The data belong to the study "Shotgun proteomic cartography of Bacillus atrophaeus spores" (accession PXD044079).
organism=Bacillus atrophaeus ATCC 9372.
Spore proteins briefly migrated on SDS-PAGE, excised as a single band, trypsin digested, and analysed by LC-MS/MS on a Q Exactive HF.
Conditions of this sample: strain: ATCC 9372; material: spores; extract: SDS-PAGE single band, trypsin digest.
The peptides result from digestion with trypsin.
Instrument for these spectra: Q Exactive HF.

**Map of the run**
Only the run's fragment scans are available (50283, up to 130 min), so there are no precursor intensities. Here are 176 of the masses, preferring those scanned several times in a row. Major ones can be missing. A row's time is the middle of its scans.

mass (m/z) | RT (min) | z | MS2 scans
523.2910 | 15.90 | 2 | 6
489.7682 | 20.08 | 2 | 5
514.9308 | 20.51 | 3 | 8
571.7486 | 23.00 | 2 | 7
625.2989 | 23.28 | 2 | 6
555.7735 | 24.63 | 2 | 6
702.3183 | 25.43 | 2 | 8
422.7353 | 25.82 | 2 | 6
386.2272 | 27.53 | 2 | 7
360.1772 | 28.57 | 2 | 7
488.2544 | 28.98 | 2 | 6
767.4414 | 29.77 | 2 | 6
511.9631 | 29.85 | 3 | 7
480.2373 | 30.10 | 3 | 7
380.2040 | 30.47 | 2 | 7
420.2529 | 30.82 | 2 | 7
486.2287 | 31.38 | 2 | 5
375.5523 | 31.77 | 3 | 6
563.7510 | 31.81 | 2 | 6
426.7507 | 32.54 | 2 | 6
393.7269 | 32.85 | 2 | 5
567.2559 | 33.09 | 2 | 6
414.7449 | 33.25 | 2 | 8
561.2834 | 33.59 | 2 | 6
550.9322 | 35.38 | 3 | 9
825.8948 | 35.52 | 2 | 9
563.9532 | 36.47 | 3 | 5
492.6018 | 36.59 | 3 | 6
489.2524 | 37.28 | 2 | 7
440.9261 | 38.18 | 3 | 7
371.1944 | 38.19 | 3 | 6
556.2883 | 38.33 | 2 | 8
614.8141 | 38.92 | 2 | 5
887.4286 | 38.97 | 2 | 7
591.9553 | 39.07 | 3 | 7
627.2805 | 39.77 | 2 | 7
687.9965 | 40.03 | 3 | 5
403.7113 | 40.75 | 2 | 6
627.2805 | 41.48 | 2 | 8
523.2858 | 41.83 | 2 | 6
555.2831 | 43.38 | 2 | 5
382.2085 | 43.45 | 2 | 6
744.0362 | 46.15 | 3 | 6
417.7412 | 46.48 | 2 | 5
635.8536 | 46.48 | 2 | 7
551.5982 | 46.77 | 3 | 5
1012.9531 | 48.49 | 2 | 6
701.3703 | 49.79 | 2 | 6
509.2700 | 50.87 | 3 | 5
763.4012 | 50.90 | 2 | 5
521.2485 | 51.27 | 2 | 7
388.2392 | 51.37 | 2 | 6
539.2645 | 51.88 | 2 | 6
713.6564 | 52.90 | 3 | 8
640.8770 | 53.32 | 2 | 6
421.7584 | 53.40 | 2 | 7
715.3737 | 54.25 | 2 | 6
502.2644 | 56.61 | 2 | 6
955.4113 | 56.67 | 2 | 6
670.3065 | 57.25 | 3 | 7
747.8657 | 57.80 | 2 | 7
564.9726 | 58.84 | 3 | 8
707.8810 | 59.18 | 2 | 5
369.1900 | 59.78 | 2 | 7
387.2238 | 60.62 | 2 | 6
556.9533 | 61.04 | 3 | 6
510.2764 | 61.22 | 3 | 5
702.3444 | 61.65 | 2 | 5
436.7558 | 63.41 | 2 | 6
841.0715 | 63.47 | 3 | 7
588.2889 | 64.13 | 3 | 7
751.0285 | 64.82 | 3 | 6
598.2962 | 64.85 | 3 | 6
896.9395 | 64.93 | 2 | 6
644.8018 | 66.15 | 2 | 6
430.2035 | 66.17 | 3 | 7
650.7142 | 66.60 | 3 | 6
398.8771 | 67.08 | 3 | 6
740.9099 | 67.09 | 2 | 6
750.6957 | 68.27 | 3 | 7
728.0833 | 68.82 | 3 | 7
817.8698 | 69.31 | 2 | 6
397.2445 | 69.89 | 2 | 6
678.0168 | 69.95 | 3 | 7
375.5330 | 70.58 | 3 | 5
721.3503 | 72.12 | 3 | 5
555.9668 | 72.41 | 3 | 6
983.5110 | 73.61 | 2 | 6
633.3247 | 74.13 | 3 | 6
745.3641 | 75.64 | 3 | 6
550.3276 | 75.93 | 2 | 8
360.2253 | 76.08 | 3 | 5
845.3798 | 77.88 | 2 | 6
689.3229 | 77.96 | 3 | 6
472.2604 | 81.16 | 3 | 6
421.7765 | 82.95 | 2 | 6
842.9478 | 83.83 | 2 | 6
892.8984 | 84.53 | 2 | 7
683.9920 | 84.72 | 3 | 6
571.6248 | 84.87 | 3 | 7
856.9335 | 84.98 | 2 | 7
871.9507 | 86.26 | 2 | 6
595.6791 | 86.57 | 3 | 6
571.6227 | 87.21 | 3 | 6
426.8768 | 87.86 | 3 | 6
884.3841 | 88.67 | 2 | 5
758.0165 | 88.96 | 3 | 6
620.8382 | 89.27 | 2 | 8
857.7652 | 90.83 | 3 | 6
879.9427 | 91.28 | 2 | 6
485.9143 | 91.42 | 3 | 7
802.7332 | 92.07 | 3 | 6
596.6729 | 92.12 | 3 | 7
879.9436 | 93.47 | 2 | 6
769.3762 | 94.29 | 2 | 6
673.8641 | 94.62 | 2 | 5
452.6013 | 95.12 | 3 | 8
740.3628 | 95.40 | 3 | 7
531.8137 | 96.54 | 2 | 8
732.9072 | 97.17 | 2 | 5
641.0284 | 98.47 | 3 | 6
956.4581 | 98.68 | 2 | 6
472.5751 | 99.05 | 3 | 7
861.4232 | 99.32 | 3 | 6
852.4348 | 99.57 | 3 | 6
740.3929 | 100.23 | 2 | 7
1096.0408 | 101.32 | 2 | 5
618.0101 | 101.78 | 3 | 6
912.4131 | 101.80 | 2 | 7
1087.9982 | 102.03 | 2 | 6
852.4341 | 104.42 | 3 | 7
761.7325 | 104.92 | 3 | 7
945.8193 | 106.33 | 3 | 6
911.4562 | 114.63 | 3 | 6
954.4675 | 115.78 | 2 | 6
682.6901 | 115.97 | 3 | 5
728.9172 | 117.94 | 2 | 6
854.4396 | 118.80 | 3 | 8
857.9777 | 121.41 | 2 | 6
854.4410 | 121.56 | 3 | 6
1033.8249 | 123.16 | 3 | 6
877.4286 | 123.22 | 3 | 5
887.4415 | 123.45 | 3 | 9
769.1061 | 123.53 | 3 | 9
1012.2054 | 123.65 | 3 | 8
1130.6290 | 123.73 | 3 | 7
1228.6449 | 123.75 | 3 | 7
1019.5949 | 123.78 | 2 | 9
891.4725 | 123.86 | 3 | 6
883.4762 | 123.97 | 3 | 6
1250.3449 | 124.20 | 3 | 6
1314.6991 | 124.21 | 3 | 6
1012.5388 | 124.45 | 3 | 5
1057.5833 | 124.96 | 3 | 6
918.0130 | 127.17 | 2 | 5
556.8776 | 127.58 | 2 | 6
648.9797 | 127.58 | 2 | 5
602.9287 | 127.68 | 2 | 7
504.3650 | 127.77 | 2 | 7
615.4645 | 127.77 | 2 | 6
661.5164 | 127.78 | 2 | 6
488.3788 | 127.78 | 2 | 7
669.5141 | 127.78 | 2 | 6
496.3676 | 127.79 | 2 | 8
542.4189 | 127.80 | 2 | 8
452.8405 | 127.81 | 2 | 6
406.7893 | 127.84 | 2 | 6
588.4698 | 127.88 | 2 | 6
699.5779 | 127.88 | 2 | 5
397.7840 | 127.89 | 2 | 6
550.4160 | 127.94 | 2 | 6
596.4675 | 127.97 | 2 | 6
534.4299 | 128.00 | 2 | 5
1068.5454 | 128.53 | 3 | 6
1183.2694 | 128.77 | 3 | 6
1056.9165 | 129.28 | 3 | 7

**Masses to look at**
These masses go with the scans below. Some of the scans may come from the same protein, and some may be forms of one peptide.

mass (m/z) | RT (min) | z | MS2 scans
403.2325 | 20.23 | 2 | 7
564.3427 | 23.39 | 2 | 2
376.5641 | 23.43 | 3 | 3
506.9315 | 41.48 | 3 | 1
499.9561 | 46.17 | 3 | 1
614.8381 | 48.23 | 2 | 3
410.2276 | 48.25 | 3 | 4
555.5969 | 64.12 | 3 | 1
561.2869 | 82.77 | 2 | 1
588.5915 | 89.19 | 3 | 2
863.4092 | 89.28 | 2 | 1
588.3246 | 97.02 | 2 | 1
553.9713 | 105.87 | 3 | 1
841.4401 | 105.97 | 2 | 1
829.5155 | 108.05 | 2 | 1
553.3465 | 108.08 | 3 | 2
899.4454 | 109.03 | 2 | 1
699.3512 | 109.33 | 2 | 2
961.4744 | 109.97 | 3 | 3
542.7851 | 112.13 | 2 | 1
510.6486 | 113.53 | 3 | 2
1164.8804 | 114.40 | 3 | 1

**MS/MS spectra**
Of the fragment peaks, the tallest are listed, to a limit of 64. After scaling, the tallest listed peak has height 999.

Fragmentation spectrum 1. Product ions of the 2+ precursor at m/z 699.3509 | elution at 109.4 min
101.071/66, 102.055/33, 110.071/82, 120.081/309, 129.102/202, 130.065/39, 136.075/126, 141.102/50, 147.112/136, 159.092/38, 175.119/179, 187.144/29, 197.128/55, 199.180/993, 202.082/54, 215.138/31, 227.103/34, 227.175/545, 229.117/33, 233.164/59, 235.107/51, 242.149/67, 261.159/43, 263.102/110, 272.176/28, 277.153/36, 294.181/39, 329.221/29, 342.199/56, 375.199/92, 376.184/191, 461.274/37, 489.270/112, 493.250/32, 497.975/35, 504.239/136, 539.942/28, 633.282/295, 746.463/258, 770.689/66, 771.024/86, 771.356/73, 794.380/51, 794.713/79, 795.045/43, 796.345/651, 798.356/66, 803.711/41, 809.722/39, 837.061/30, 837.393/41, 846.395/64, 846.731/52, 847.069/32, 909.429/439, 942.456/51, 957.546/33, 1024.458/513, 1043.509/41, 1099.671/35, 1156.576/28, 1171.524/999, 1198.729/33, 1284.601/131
Assignment: ILFDLYEEAER
Chance of being right: 0.99
Protein: 3-hydroxyisobutyrate dehydrogenase (BATR1942_02815, A0ABM5LUM6)
Ions assigned: 102.055 immonium E, 120.081 immonium F, 136.075 immonium Y, 175.119 y1, 199.180 a2, 227.175 b2, 229.117 int(DL), 233.164 int(LF-CO), 235.107 int(FD-CO), 261.159 int(LF), 263.102 int(FD), 277.153 int(LY), 375.199 y3, 376.184 int(LFD), 461.274 a4, 489.270 b4, 504.239 y4, 633.282 y5, 796.345 y6, 909.429 y7, 1024.458 y8, 1171.524 y9, 1284.601 y10

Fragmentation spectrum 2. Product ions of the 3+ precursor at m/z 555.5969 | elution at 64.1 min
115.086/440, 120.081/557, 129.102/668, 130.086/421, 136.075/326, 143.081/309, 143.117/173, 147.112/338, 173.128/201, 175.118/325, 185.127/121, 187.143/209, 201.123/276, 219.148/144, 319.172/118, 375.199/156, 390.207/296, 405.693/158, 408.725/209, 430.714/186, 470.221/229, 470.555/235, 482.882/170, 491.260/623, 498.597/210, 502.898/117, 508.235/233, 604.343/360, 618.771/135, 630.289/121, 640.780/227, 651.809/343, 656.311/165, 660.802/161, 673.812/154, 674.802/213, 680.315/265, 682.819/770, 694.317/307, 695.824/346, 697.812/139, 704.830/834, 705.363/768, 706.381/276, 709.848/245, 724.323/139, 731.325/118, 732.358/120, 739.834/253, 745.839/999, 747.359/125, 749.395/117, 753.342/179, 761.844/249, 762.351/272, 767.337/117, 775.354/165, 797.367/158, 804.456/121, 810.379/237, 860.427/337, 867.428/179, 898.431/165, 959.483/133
Assignment: no peptide assigned
Several fragments fit a peptide of similar m/z: FGLKGNDQVTLTASGR, charge 3, m/z 555.30; its peaks: 175.118 y1, 319.172 y3, 390.207 y4, 491.260 y5, 604.343 y6, 804.456 y8, 860.427 b8

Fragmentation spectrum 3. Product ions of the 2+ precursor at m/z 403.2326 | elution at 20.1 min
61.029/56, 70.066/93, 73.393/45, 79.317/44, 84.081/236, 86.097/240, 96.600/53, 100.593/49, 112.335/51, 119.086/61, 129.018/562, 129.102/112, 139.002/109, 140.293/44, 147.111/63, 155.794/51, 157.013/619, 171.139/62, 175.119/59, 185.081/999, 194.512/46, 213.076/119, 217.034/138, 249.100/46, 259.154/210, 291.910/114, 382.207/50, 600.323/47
Assignment: not identified

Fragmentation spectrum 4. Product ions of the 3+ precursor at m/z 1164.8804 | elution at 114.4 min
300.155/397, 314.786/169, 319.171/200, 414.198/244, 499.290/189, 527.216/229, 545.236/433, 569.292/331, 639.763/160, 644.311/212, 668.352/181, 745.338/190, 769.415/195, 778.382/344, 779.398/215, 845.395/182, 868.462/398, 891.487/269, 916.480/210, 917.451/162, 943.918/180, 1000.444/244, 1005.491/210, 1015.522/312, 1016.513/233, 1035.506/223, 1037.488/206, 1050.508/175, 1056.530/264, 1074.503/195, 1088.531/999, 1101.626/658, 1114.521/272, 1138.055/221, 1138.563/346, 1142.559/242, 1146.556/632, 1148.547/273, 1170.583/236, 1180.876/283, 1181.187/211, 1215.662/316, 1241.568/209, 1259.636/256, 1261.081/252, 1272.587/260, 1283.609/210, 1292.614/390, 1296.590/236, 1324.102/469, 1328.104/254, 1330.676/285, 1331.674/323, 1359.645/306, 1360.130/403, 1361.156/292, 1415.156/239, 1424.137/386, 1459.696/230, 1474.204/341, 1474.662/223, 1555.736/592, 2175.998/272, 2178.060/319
Assignment: not identified

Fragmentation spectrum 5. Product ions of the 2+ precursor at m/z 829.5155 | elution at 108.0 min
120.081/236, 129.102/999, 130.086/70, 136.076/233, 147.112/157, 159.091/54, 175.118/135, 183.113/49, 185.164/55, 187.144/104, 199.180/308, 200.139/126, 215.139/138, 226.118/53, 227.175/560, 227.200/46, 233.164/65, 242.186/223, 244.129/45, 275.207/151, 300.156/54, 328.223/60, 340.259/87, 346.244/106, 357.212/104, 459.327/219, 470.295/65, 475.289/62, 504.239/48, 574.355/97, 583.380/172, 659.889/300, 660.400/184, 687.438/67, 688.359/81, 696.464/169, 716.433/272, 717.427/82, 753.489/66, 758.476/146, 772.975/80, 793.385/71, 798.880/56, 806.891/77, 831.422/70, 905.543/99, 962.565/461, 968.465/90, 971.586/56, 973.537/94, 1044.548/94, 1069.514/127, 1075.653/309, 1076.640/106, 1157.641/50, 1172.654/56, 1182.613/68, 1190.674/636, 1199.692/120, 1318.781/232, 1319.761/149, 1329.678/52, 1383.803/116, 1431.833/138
Assignment: LLLKDLGFALDLAKK
Chance of being right: 0.99
Protein: 3-hydroxyisobutyrate dehydrogenase (BATR1942_02815, A0ABM5LUM6)
Ions assigned: 120.081 immonium F, 129.102 y1-H2O, 130.086 y1-NH3, 147.112 y1, 199.180 a2, 200.139 int(AK), 227.175 b2, 242.186 int(LK), 244.129 int(KD), 275.207 y2, 300.156 int(ALD), 340.259 b3, 346.244 y3, 357.212 int(LKD), 459.327 y4, 470.295 int(LLKD), 574.355 y5, 583.380 b5, 659.889 y12²⁺, 687.438 y6, 696.464 b6, 716.433 y13²⁺, 753.489 b7, 758.476 y7, 772.975 y14²⁺, 905.543 y8, 962.565 y9, 971.586 b9, 1075.653 y10, 1172.654 y11-H2O, 1190.674 y11, 1199.692 b11, 1318.781 y12

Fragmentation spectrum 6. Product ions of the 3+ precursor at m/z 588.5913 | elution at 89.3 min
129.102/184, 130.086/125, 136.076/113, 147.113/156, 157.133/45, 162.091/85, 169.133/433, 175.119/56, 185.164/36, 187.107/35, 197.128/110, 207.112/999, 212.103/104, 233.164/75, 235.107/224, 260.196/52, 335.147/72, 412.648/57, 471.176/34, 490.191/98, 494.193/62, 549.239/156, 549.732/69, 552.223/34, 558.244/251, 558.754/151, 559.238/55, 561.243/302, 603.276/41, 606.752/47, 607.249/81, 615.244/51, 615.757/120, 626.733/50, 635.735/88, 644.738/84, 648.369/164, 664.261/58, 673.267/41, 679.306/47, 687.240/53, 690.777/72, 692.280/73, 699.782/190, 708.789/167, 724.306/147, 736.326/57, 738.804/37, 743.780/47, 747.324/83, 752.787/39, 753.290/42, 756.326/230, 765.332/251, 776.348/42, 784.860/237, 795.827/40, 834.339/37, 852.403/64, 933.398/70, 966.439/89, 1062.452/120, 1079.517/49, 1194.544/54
Assignment: SFIADDHYEPGFSLK + a calcium ion in place of two protons (+37.947 Da) (site open)
Chance of being right: 0.90
Protein: 3-hydroxyisobutyrate dehydrogenase (BATR1942_02815, A0ABM5LUM6)
Ions assigned: 129.102 y1-H2O, 130.086 y1-NH3, 136.076 immonium Y, 147.113 y1, 207.112 a2, 235.107 b2, 260.196 y2, 412.648 b7²⁺, 606.752 y10-H2O²⁺, 607.249 y10-NH3²⁺, 615.757 y10²⁺, 626.733 b11-H2O²⁺, 635.735 b11²⁺, 648.369 y6, 664.261 y11-H2O²⁺, 673.267 y11²⁺, 699.782 y12-H2O²⁺, 708.789 y12²⁺, 743.780 b13-H2O²⁺, 752.787 b13²⁺, 753.290 b13²⁺+i, 756.326 y13-H2O²⁺, 765.332 y13²⁺

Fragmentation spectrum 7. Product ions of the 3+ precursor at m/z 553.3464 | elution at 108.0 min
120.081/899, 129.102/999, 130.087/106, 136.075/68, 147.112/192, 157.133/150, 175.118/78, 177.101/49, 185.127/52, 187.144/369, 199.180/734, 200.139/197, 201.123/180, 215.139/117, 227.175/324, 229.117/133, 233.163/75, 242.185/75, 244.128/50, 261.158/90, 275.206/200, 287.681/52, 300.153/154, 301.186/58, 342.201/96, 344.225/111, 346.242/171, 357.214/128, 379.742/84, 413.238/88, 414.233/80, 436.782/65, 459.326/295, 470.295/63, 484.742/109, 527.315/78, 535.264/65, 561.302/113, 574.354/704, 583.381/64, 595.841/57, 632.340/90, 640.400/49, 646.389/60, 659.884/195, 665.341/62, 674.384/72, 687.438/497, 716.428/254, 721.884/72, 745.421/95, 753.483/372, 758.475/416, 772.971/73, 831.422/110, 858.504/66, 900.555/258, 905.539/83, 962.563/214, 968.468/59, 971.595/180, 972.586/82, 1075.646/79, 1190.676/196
Same neutral mass as scan 5, at another charge and at about the same time. Shared peaks include that scan's y7, y8, y9, y10, y11, y12²⁺, y13²⁺ and y14²⁺.
Assignment: LLLKDLGFALDLAKK
Chance of being right: 0.99
Protein: 3-hydroxyisobutyrate dehydrogenase (BATR1942_02815, A0ABM5LUM6)
Ions assigned: 120.081 immonium F, 129.102 y1-H2O, 130.087 y1-NH3, 147.112 y1, 157.133 int(AL-CO), 185.127 int(AL), 199.180 a2, 200.139 int(AK), 201.123 int(DL-CO), 227.175 b2, 229.117 int(DL), 242.185 int(LK), 244.128 int(KD), 275.206 y2, 287.681 y5²⁺, 300.153 int(ALD), 342.201 int(LDL), 344.225 y6²⁺, 346.242 y3, 357.214 int(LKD), 379.742 y7²⁺, 413.238 int(ALDL), 414.233 int(KDLG), 459.326 y4, 470.295 int(LLKD), 574.354 y5, 583.381 b5, 595.841 y11²⁺, 659.884 y12²⁺, 687.438 y6, 716.428 y13²⁺, 753.483 b7, 758.475 y7, 772.971 y14²⁺, 900.555 b8, 905.539 y8, 962.563 y9, 971.595 b9, 1075.646 y10, 1190.676 y11

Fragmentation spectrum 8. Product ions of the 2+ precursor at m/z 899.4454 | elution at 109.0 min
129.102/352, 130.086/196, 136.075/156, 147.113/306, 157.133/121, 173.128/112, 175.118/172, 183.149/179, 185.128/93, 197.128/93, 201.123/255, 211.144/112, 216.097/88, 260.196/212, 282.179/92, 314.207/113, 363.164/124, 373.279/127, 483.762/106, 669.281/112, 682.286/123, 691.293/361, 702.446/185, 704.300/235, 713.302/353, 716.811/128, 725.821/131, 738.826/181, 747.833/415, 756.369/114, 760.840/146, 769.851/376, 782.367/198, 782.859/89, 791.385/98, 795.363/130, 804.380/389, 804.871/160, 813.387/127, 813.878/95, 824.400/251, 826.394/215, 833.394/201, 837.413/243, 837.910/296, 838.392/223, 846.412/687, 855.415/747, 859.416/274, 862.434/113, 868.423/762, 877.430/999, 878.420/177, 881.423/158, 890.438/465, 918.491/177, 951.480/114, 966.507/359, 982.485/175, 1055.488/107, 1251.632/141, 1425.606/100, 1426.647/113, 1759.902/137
Assignment: ETTNTPVSLDSIELIK plus a calcium ion in place of two protons (+37.947 Da), site not determined
Chance of being right: 0.40
Protein: Large ribosomal subunit protein bL25 (rplY, A0ABM5M3G2), if the peptide is right
Ions assigned: 129.102 y1-H2O, 130.086 y1-NH3, 147.113 y1, 260.196 y2, 373.279 y3, 702.446 y6, 826.394 y15-NH3²⁺, 837.413 y7-H2O, 838.392 y7-NH3, 855.415 y7, 890.438 parent-H2O²⁺, 951.480 y8-NH3, 1251.632 y11, 1425.606 b13

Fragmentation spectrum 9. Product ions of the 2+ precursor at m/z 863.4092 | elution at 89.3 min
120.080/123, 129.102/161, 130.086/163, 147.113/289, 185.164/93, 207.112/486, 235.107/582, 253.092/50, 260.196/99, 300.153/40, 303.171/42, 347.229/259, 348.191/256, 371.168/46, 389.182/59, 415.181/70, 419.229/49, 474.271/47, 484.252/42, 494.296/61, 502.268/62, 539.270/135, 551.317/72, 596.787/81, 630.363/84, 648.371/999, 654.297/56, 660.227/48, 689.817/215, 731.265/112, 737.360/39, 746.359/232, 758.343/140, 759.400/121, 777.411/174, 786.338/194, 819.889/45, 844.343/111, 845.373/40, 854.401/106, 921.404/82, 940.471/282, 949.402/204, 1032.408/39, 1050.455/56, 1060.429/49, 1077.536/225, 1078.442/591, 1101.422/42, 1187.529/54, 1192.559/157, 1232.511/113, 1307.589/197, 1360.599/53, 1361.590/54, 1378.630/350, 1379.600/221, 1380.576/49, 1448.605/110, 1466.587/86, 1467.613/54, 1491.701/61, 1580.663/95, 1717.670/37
Compared with scan 6, this peptide measures about 37.95 Da lighter. Recurring here: scan 6's b2, y1, y2 and y6. Shifted by that mass, divided by the ion's charge: that scan's y10²⁺ to 596.787, y11²⁺ to 654.297, y12²⁺ to 689.817, y13²⁺ to 746.359.
Assignment: SFIADDHYEPGFSLK
Chance of being right: 0.99
Protein: 3-hydroxyisobutyrate dehydrogenase (BATR1942_02815, A0ABM5LUM6)
Ions assigned: 120.080 immonium F, 129.102 y1-H2O, 130.086 y1-NH3, 147.113 y1, 207.112 a2, 235.107 b2, 253.092 int(DH), 260.196 y2, 300.153 int(IAD), 347.229 y3, 348.191 b3, 389.182 int(PGFS), 415.181 int(IADD), 419.229 b4, 494.296 y4, 502.268 int(PGFSL), 539.270 y9²⁺, 551.317 y5, 596.787 y10²⁺, 630.363 y6-H2O, 648.371 y6, 654.297 y11²⁺, 689.817 y12²⁺, 737.360 y13-H2O²⁺, 746.359 y13²⁺, 758.343 a7, 759.400 y7-H2O, 777.411 y7, 786.338 b7, 819.889 y14²⁺, 854.401 parent-H2O²⁺, 921.404 a8, 940.471 y8, 949.402 b8, 1050.455 a9, 1060.429 b9-H2O, 1077.536 y9, 1078.442 b9, 1192.559 y10, 1232.511 b11, 1307.589 y11, 1361.590 b12-H2O, 1378.630 y12, 1379.600 b12, 1448.605 b13-H2O, 1491.701 y13

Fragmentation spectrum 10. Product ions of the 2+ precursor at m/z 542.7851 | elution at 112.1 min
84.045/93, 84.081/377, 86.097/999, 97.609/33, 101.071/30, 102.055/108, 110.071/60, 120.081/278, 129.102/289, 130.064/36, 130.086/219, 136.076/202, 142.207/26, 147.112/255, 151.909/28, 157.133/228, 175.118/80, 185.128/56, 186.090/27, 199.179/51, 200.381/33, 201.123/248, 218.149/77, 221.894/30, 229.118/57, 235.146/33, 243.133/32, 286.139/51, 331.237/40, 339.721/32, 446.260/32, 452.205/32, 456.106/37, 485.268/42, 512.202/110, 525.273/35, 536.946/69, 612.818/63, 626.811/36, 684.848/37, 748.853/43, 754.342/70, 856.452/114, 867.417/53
Assignment: DLGFALDLAK with a sodium ion in place of a proton (+21.982 Da); the site is not settled
Chance of being right: 0.90
Protein: 3-hydroxyisobutyrate dehydrogenase (BATR1942_02815, A0ABM5LUM6)
Ions assigned: 84.081 immonium K-NH3, 86.097 immonium L/I, 120.081 immonium F, 129.102 y1-H2O, 130.086 y1-NH3, 147.112 y1, 157.133 int(AL-CO), 185.128 int(AL), 201.123 a2, 218.149 y2, 229.118 b2, 286.139 b3, 331.237 y3, 485.268 y9²⁺, 754.342 b7, 856.452 y8, 867.417 b8

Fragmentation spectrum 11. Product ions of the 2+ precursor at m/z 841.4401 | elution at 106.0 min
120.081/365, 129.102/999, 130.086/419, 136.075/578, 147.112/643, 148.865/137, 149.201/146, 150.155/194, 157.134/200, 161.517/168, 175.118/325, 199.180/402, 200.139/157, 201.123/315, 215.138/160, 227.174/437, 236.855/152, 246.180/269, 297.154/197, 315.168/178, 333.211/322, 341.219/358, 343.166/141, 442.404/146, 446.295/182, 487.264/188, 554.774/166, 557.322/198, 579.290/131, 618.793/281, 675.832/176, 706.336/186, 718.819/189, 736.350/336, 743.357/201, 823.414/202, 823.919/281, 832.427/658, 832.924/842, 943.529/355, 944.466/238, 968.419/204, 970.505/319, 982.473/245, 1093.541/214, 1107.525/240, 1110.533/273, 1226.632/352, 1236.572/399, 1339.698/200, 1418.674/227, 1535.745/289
Assignment: no confident match

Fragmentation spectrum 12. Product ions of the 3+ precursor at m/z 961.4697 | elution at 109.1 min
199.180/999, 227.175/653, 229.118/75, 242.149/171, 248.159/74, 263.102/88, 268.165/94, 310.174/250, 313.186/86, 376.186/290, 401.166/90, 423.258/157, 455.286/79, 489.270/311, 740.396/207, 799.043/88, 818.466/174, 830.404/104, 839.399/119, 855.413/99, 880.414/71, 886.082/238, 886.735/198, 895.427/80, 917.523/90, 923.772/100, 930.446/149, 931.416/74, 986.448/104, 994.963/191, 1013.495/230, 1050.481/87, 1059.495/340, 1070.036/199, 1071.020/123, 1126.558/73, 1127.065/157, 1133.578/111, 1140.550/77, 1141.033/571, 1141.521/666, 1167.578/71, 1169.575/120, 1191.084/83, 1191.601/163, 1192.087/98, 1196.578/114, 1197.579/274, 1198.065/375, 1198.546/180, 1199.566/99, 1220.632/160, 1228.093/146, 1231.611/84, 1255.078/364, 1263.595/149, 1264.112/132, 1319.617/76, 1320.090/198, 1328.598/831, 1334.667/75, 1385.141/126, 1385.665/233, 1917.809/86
Assignment: ILFDLYEEAERNGYGEKDMSVLYK
Chance of being right: 0.99
Protein: 3-hydroxyisobutyrate dehydrogenase (BATR1942_02815, A0ABM5LUM6)
Ions assigned: 199.180 a2, 227.175 b2, 229.118 int(DL), 263.102 int(FD), 310.174 y2, 376.186 int(LFD), 423.258 y3, 489.270 b4, 740.396 y6, 830.404 y14²⁺, 855.413 y7, 923.772 y23³⁺, 930.446 y16²⁺, 986.448 y17-NH3²⁺, 994.963 y17²⁺, 1050.481 y18-H2O²⁺, 1059.495 y18²⁺, 1141.033 y19²⁺, 1169.575 y10, 1197.579 y20²⁺, 1255.078 y21²⁺, 1319.617 y22-H2O²⁺, 1320.090 y22-NH3²⁺, 1328.598 y22²⁺, 1385.141 y23²⁺

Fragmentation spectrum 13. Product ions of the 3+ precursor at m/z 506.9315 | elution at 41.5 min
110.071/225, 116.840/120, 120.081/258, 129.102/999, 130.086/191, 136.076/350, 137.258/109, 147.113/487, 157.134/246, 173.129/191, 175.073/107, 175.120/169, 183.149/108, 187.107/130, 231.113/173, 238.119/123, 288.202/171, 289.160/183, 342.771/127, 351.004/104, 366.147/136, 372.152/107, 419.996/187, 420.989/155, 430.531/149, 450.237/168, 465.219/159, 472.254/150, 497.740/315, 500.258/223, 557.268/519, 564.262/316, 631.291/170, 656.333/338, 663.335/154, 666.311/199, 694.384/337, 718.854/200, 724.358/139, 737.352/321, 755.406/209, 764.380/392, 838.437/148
Assignment: LRDGDVVTVDGTSGK
Chance of being right: 0.90
Protein: Phosphotransferase (BATR1942_15470, A0ABN3ZG24)
Ions assigned: 129.102 y1-H2O, 130.086 y1-NH3, 147.113 y1, 187.107 y2-NH3, 557.268 b5, 564.262 y6, 656.333 b6, 663.335 y7, 755.406 b7, 764.380 y8, 838.437 b8-H2O

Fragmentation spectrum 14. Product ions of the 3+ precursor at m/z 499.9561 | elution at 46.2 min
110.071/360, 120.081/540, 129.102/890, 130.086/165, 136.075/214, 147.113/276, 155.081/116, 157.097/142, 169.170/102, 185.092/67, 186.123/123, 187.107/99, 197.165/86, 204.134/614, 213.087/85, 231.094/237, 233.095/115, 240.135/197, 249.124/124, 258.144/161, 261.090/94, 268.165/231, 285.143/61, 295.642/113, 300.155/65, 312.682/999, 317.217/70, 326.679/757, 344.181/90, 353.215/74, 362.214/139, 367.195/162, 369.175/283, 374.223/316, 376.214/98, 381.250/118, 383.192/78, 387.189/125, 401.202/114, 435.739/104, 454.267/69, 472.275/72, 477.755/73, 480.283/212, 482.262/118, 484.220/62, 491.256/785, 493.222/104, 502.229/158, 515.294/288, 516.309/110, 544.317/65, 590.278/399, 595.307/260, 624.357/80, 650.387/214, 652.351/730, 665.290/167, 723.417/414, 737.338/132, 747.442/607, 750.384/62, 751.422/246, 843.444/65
Assignment: IRTSGHVPGIIYGK
Chance of being right: 0.99
Protein: Large ribosomal subunit protein bL25 (rplY, A0ABM5M3G2)
Ions assigned: 110.071 immonium H, 129.102 y1-H2O, 130.086 y1-NH3, 136.075 immonium Y, 147.113 y1, 186.123 b3²⁺, 187.107 y2-NH3, 204.134 y2, 268.165 int(PGI), 326.679 b6²⁺, 367.195 y3, 374.223 y7²⁺, 376.214 b7²⁺, 381.250 int(PGII), 480.283 y4, 515.294 b5, 624.357 a6, 650.387 y6, 652.351 b6, 747.442 y7, 751.422 b7

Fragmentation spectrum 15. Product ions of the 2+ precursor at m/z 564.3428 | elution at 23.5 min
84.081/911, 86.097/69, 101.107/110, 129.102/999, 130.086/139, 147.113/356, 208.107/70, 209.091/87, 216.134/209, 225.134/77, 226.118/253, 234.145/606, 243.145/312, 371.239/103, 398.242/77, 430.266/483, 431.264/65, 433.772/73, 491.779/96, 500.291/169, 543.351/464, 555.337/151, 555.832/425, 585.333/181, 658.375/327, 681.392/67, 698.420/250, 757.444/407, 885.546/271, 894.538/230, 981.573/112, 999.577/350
Assignment: KNKVDLPVSK
Chance of being right: 0.99
Protein: 3-hydroxyisobutyrate dehydrogenase (BATR1942_02815, A0ABM5LUM6)
Ions assigned: 84.081 immonium K-NH3, 86.097 immonium L/I, 101.107 a1, 129.102 y1-H2O, 130.086 y1-NH3, 147.113 y1, 216.134 y2-H2O, 225.134 b2-H2O, 226.118 b2-NH3, 234.145 y2, 243.145 b2, 371.239 b3, 398.242 b7²⁺, 430.266 y4, 491.779 y9-NH3²⁺, 500.291 y9²⁺, 543.351 y5, 555.337 parent-H2O²⁺, 555.832 parent-NH3²⁺, 585.333 b5, 658.375 y6, 681.392 b6-NH3, 698.420 b6, 757.444 y7, 885.546 y8, 894.538 b8, 981.573 b9, 999.577 y9

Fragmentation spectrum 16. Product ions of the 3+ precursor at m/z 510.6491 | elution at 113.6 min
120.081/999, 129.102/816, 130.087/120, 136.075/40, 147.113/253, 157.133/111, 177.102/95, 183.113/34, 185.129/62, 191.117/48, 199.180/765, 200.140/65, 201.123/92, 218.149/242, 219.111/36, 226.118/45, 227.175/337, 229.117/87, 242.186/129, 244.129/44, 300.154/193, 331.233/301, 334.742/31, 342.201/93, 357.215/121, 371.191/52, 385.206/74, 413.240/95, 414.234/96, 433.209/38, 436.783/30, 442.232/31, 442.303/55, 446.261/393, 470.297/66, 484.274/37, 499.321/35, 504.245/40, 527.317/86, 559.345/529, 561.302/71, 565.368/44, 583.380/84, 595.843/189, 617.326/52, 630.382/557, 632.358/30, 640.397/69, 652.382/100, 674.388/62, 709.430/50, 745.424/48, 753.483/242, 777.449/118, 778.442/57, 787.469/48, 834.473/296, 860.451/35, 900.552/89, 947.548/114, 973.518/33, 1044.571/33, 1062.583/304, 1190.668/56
Compared with scan 5, this peptide measures about 128.09 Da lighter. The peaks in common include that scan's b2, b5, b7 and y1. Shifted by that mass: scan 5's y3 to 218.149 (y2 here), y4 to 331.233 (y3 here), y5 to 446.261 (y4 here), y6 to 559.345 (y5 here), y7 to 630.382 (y6 here).
Assignment: LLLKDLGFALDLAK
Chance of being right: 0.99
Protein: 3-hydroxyisobutyrate dehydrogenase (BATR1942_02815, A0ABM5LUM6)
Ions assigned: 120.081 immonium F, 129.102 y1-H2O, 130.087 y1-NH3, 147.113 y1, 157.133 int(AL-CO), 185.129 int(AL), 191.117 int(FA-CO), 199.180 a2, 200.140 y2-H2O, 201.123 y2-NH3, 218.149 y2, 219.111 int(FA), 227.175 b2, 229.117 int(DL), 242.186 int(LK), 244.129 int(KD), 300.154 int(ALD), 331.233 y3, 342.201 int(LDL), 357.215 int(LKD), 413.240 int(ALDL), 414.234 int(KDLG), 433.209 int(DLGF), 446.261 y4, 470.297 int(LLKD), 559.345 y5, 565.368 b5-H2O, 583.380 b5, 595.843 y11²⁺, 630.382 y6, 652.382 y12²⁺, 753.483 b7, 777.449 y7, 834.473 y8, 900.552 b8, 947.548 y9, 1044.571 y10-H2O, 1062.583 y10, 1190.668 y11

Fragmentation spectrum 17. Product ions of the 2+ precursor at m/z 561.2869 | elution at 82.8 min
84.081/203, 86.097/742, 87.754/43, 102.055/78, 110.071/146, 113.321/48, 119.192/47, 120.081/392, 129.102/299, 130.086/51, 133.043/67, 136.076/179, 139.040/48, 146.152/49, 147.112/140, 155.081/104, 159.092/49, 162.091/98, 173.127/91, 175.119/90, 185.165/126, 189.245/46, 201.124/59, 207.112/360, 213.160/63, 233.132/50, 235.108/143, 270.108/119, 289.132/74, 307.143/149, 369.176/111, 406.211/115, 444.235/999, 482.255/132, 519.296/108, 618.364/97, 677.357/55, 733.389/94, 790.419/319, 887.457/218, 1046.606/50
Assignment: FSPGDVLVC[+57.0215]K
Chance of being right: 0.99
Protein: Phosphotransferase (BATR1942_15470, A0ABN3ZG24)
Ions assigned: 84.081 immonium K-NH3, 86.097 immonium L/I, 120.081 immonium F, 129.102 y1-H2O, 130.086 y1-NH3, 133.043 immonium C(cam), 147.112 y1, 155.081 int(PG), 185.165 int(VL-CO), 207.112 a2, 213.160 int(VL), 235.108 b2, 270.108 int(PGD), 289.132 y2-H2O, 307.143 y2, 369.176 int(PGDV), 406.211 y3, 444.235 y8²⁺, 519.296 y4, 618.364 y5, 733.389 y6, 790.419 y7, 887.457 y8

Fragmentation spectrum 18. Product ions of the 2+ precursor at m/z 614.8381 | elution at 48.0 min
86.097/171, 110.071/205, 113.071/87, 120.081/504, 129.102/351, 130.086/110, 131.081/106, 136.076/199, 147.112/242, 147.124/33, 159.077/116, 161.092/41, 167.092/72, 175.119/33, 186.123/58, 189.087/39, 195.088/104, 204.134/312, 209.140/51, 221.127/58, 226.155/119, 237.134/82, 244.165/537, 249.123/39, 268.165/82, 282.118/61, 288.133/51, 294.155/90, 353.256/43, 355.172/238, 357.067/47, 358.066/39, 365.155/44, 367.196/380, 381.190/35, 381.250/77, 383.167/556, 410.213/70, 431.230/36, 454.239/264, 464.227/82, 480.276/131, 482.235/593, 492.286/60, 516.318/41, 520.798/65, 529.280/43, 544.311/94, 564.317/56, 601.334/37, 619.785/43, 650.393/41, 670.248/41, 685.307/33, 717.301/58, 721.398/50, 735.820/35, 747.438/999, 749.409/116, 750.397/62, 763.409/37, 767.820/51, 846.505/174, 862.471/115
Against scan 14, this peptide measures about 269.18 Da lighter. The peaks in common include scan 14's y1, y2, y3, y4 and y7. Shifted by that mass: that scan's b6 to 383.167 (b4 here), b7 to 482.235 (b5 here).
Assignment: TSGHVPGIIYGK
Chance of being right: 0.99
Protein: Large ribosomal subunit protein bL25 (rplY, A0ABM5M3G2)
Ions assigned: 86.097 immonium L/I, 110.071 immonium H, 129.102 y1-H2O, 130.086 y1-NH3, 136.076 immonium Y, 147.112 y1, 161.092 a2, 167.092 int(GH-CO), 186.123 y2-H2O, 189.087 b2, 195.088 int(GH), 204.134 y2, 209.140 int(HV-CO), 237.134 int(HV), 268.165 int(PGI), 282.118 int(SGH), 294.155 int(GHV), 355.172 a4, 365.155 b4-H2O, 367.196 y3, 381.190 int(SGHV), 381.250 int(PGII), 383.167 b4, 454.239 a5, 464.227 b5-H2O, 480.276 y4, 482.235 b5, 492.286 y9²⁺, 520.798 y10²⁺, 544.311 int(PGIIY), 564.317 y11²⁺, 601.334 int(PGIIYG), 747.438 y7, 846.505 y8, 862.471 b9

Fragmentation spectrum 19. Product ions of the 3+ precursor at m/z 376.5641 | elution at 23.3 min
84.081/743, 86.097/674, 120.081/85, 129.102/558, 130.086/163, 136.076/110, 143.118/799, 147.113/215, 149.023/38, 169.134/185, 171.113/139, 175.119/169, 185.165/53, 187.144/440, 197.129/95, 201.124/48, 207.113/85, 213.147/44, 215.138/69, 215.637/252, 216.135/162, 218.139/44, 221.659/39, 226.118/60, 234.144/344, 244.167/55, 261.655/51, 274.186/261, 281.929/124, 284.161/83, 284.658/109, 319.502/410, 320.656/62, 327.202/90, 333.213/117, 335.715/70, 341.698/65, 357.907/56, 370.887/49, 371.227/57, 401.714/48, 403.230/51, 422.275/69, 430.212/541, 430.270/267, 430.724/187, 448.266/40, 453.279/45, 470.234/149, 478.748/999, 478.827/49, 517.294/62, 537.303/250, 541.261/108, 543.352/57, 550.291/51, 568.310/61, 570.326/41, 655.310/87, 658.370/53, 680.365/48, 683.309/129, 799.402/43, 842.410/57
Same neutral mass as scan 15, in a different charge state and at about the same time. Shared peaks include that scan's y1, y2, y4, y5 and y6.
Assignment: KNKVDLPVSK
Chance of being right: 0.99
Protein: 3-hydroxyisobutyrate dehydrogenase (BATR1942_02815, A0ABM5LUM6)
Ions assigned: 84.081 immonium K-NH3, 86.097 immonium L/I, 129.102 y1-H2O, 130.086 y1-NH3, 147.113 y1, 215.637 y4²⁺, 216.135 y2-H2O, 226.118 b2-NH3, 234.144 y2, 284.161 int(PVS), 284.658 b5-NH3²⁺, 333.213 y3, 370.887 parent-NH3³⁺, 430.270 y4, 453.279 b4-NH3, 543.352 y5, 568.310 b5-NH3, 658.370 y6

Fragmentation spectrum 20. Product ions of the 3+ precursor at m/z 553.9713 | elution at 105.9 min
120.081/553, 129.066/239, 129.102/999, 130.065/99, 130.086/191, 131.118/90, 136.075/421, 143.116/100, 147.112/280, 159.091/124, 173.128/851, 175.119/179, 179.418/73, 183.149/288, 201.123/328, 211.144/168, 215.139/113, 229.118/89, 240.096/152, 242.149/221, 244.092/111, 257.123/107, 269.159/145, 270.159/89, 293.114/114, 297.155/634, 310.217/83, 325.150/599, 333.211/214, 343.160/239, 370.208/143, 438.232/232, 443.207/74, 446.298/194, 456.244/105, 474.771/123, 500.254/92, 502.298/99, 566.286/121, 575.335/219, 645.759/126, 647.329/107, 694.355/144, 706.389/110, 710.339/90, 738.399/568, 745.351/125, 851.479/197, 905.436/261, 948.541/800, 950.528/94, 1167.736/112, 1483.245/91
Assignment: EGGVLQQPLYELSVK
Chance of being right: 0.99
Protein: Large ribosomal subunit protein bL25 (rplY, A0ABM5M3G2)
Ions assigned: 129.102 y1-H2O, 130.086 y1-NH3, 136.075 immonium Y, 147.112 y1, 173.128 int(LS-CO), 183.149 int(PL-CO), 201.123 int(LS), 211.144 int(PL), 215.139 y4-NH3²⁺, 242.149 int(LQ), 244.092 b3, 257.123 int(QQ), 293.114 int(YE), 325.150 b4-H2O, 333.211 y3, 343.160 b4, 370.208 int(LQQ), 438.232 b5-H2O, 446.298 y4, 456.244 b5, 474.771 y8²⁺, 566.286 b6-H2O, 575.335 y5, 694.355 b7-H2O, 738.399 y6, 851.479 y7, 948.541 y8

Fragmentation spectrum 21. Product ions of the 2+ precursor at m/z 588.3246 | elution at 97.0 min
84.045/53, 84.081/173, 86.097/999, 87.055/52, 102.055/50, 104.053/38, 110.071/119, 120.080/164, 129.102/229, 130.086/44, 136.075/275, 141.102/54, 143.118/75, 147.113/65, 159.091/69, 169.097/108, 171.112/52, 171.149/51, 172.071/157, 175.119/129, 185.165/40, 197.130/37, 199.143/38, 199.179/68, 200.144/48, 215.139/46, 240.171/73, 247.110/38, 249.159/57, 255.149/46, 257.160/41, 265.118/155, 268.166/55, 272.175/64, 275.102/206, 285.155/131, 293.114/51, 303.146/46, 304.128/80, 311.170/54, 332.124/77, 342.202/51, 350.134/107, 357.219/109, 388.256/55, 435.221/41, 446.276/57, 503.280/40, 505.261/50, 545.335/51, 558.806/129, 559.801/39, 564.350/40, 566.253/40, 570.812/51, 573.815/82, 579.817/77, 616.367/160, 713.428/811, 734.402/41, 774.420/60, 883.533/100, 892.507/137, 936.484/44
Assignment: EYGLPAVLGTR
Chance of being right: 0.99
Protein: Phosphotransferase (BATR1942_15470, A0ABN3ZG24)
Ions assigned: 84.045 immonium E-H2O, 86.097 immonium L/I, 102.055 a1, 136.075 immonium Y, 141.102 int(PA-CO), 143.118 int(GL-CO), 169.097 int(PA), 171.112 int(GL), 175.119 y1, 265.118 a2, 268.166 int(GLP), 275.102 b2-H2O, 293.114 b2, 332.124 b3-H2O, 350.134 b3, 357.219 y7²⁺, 446.276 y4, 545.335 y5, 579.817 parent-NH3²⁺, 616.367 y6, 713.428 y7, 883.533 y9
Likely co-fragmented peptide: NGIYIIDLQK, charge 2, m/z 588.84; its peaks: 147.113 y1, 172.071 b2, 285.155 b3, 388.256 y3, 503.280 y4, 892.507 y7

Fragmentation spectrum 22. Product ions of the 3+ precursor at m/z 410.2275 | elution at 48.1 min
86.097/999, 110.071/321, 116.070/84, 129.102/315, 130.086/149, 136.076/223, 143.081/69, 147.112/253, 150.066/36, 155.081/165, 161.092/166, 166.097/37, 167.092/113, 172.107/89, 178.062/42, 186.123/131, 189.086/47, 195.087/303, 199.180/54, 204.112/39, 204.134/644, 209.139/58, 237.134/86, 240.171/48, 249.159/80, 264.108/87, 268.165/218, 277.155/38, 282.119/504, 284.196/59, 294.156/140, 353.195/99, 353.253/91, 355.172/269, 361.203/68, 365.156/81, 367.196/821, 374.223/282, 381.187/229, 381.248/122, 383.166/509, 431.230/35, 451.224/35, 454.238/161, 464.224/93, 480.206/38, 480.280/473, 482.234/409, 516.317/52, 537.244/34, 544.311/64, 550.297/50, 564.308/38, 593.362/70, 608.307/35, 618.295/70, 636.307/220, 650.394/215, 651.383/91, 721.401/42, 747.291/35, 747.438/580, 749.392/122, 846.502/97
The same neutral mass as scan 18, in a different charge state and at about the same time. The peaks in common include scan 18's b5, y1, y2, y3, y4, y7, y8 and y11²⁺.
Assignment: TSGHVPGIIYGK
Chance of being right: 0.99
Protein: Large ribosomal subunit protein bL25 (rplY, A0ABM5M3G2)
Ions assigned: 86.097 immonium L/I, 110.071 immonium H, 129.102 y1-H2O, 130.086 y1-NH3, 136.076 immonium Y, 147.112 y1, 155.081 int(PG), 161.092 a2, 167.092 int(GH-CO), 186.123 y2-H2O, 189.086 b2, 195.087 int(GH), 204.134 y2, 209.139 int(HV-CO), 237.134 int(HV), 249.159 int(IY-CO), 264.108 int(SGH-H2O), 268.165 int(PGI), 277.155 int(IY), 282.119 int(SGH), 284.196 int(GII), 294.156 int(GHV), 355.172 a4, 365.156 b4-H2O, 367.196 y3, 374.223 y7²⁺, 381.187 int(SGHV), 381.248 int(PGII), 383.166 b4, 454.238 a5, 464.224 b5-H2O, 480.280 y4, 482.234 b5, 544.311 int(PGIIY), 564.308 y11²⁺, 593.362 y5, 618.295 b7-H2O, 636.307 b7, 721.401 a8, 747.438 y7, 749.392 b8, 846.502 y8

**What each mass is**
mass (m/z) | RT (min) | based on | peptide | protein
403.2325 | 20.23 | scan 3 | unknown | -
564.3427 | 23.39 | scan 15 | KNKVDLPVSK | 3-hydroxyisobutyrate dehydrogenase (A0ABM5LUM6)
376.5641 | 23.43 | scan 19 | KNKVDLPVSK | 3-hydroxyisobutyrate dehydrogenase (A0ABM5LUM6)
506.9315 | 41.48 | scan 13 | LRDGDVVTVDGTSGK | Phosphotransferase (A0ABN3ZG24)
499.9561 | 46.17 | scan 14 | IRTSGHVPGIIYGK | rplY
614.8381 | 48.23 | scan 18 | TSGHVPGIIYGK | rplY
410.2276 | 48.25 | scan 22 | TSGHVPGIIYGK | rplY
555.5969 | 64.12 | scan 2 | unknown | -
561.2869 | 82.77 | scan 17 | FSPGDVLVC[+57.0215]K | Phosphotransferase (A0ABN3ZG24)
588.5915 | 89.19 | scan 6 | SFIADDHYEPGFSLK with a calcium ion in place of two protons (+37.947 Da); the site is not settled | 3-hydroxyisobutyrate dehydrogenase (A0ABM5LUM6)
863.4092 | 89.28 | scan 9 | SFIADDHYEPGFSLK | 3-hydroxyisobutyrate dehydrogenase (A0ABM5LUM6)
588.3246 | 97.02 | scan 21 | EYGLPAVLGTR | Phosphotransferase (A0ABN3ZG24)
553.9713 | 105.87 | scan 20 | EGGVLQQPLYELSVK | rplY
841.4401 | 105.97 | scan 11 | unknown | -
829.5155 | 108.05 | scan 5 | LLLKDLGFALDLAKK | 3-hydroxyisobutyrate dehydrogenase (A0ABM5LUM6)
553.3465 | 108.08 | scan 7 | LLLKDLGFALDLAKK | 3-hydroxyisobutyrate dehydrogenase (A0ABM5LUM6)
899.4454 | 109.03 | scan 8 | ETTNTPVSLDSIELIK, carrying a calcium ion in place of two protons (+37.947 Da) at an undetermined site (only a guess) | rplY, if the peptide is right
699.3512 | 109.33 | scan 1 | ILFDLYEEAER | 3-hydroxyisobutyrate dehydrogenase (A0ABM5LUM6)
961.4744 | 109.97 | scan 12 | ILFDLYEEAERNGYGEKDMSVLYK | 3-hydroxyisobutyrate dehydrogenase (A0ABM5LUM6)
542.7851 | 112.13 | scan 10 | DLGFALDLAK with a sodium ion in place of a proton (+21.982 Da) (unlocalised) | 3-hydroxyisobutyrate dehydrogenase (A0ABM5LUM6)
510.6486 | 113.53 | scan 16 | LLLKDLGFALDLAK | 3-hydroxyisobutyrate dehydrogenase (A0ABM5LUM6)
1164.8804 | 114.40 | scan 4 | unknown | -

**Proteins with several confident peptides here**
- Scans 1, 5, 6, 7, 9, 10, 12, 15, 16 and 19: 7 peptides of 3-hydroxyisobutyrate dehydrogenase (BATR1942_02815, A0ABM5LUM6). These scans cover residues 223-285 of its 294 residues.
- Scans 13, 17 and 21: 3 peptides of Phosphotransferase (BATR1942_15470, A0ABN3ZG24). These scans cover residues 755-764, 797-807 and 813-827 of its 834 residues.
- Scans 14, 18, 20 and 22: 3 peptides of Large ribosomal subunit protein bL25 (rplY, A0ABM5M3G2). These scans cover residues 20-33 and 116-130 of its 205 residues. Scan 8 may belong here too.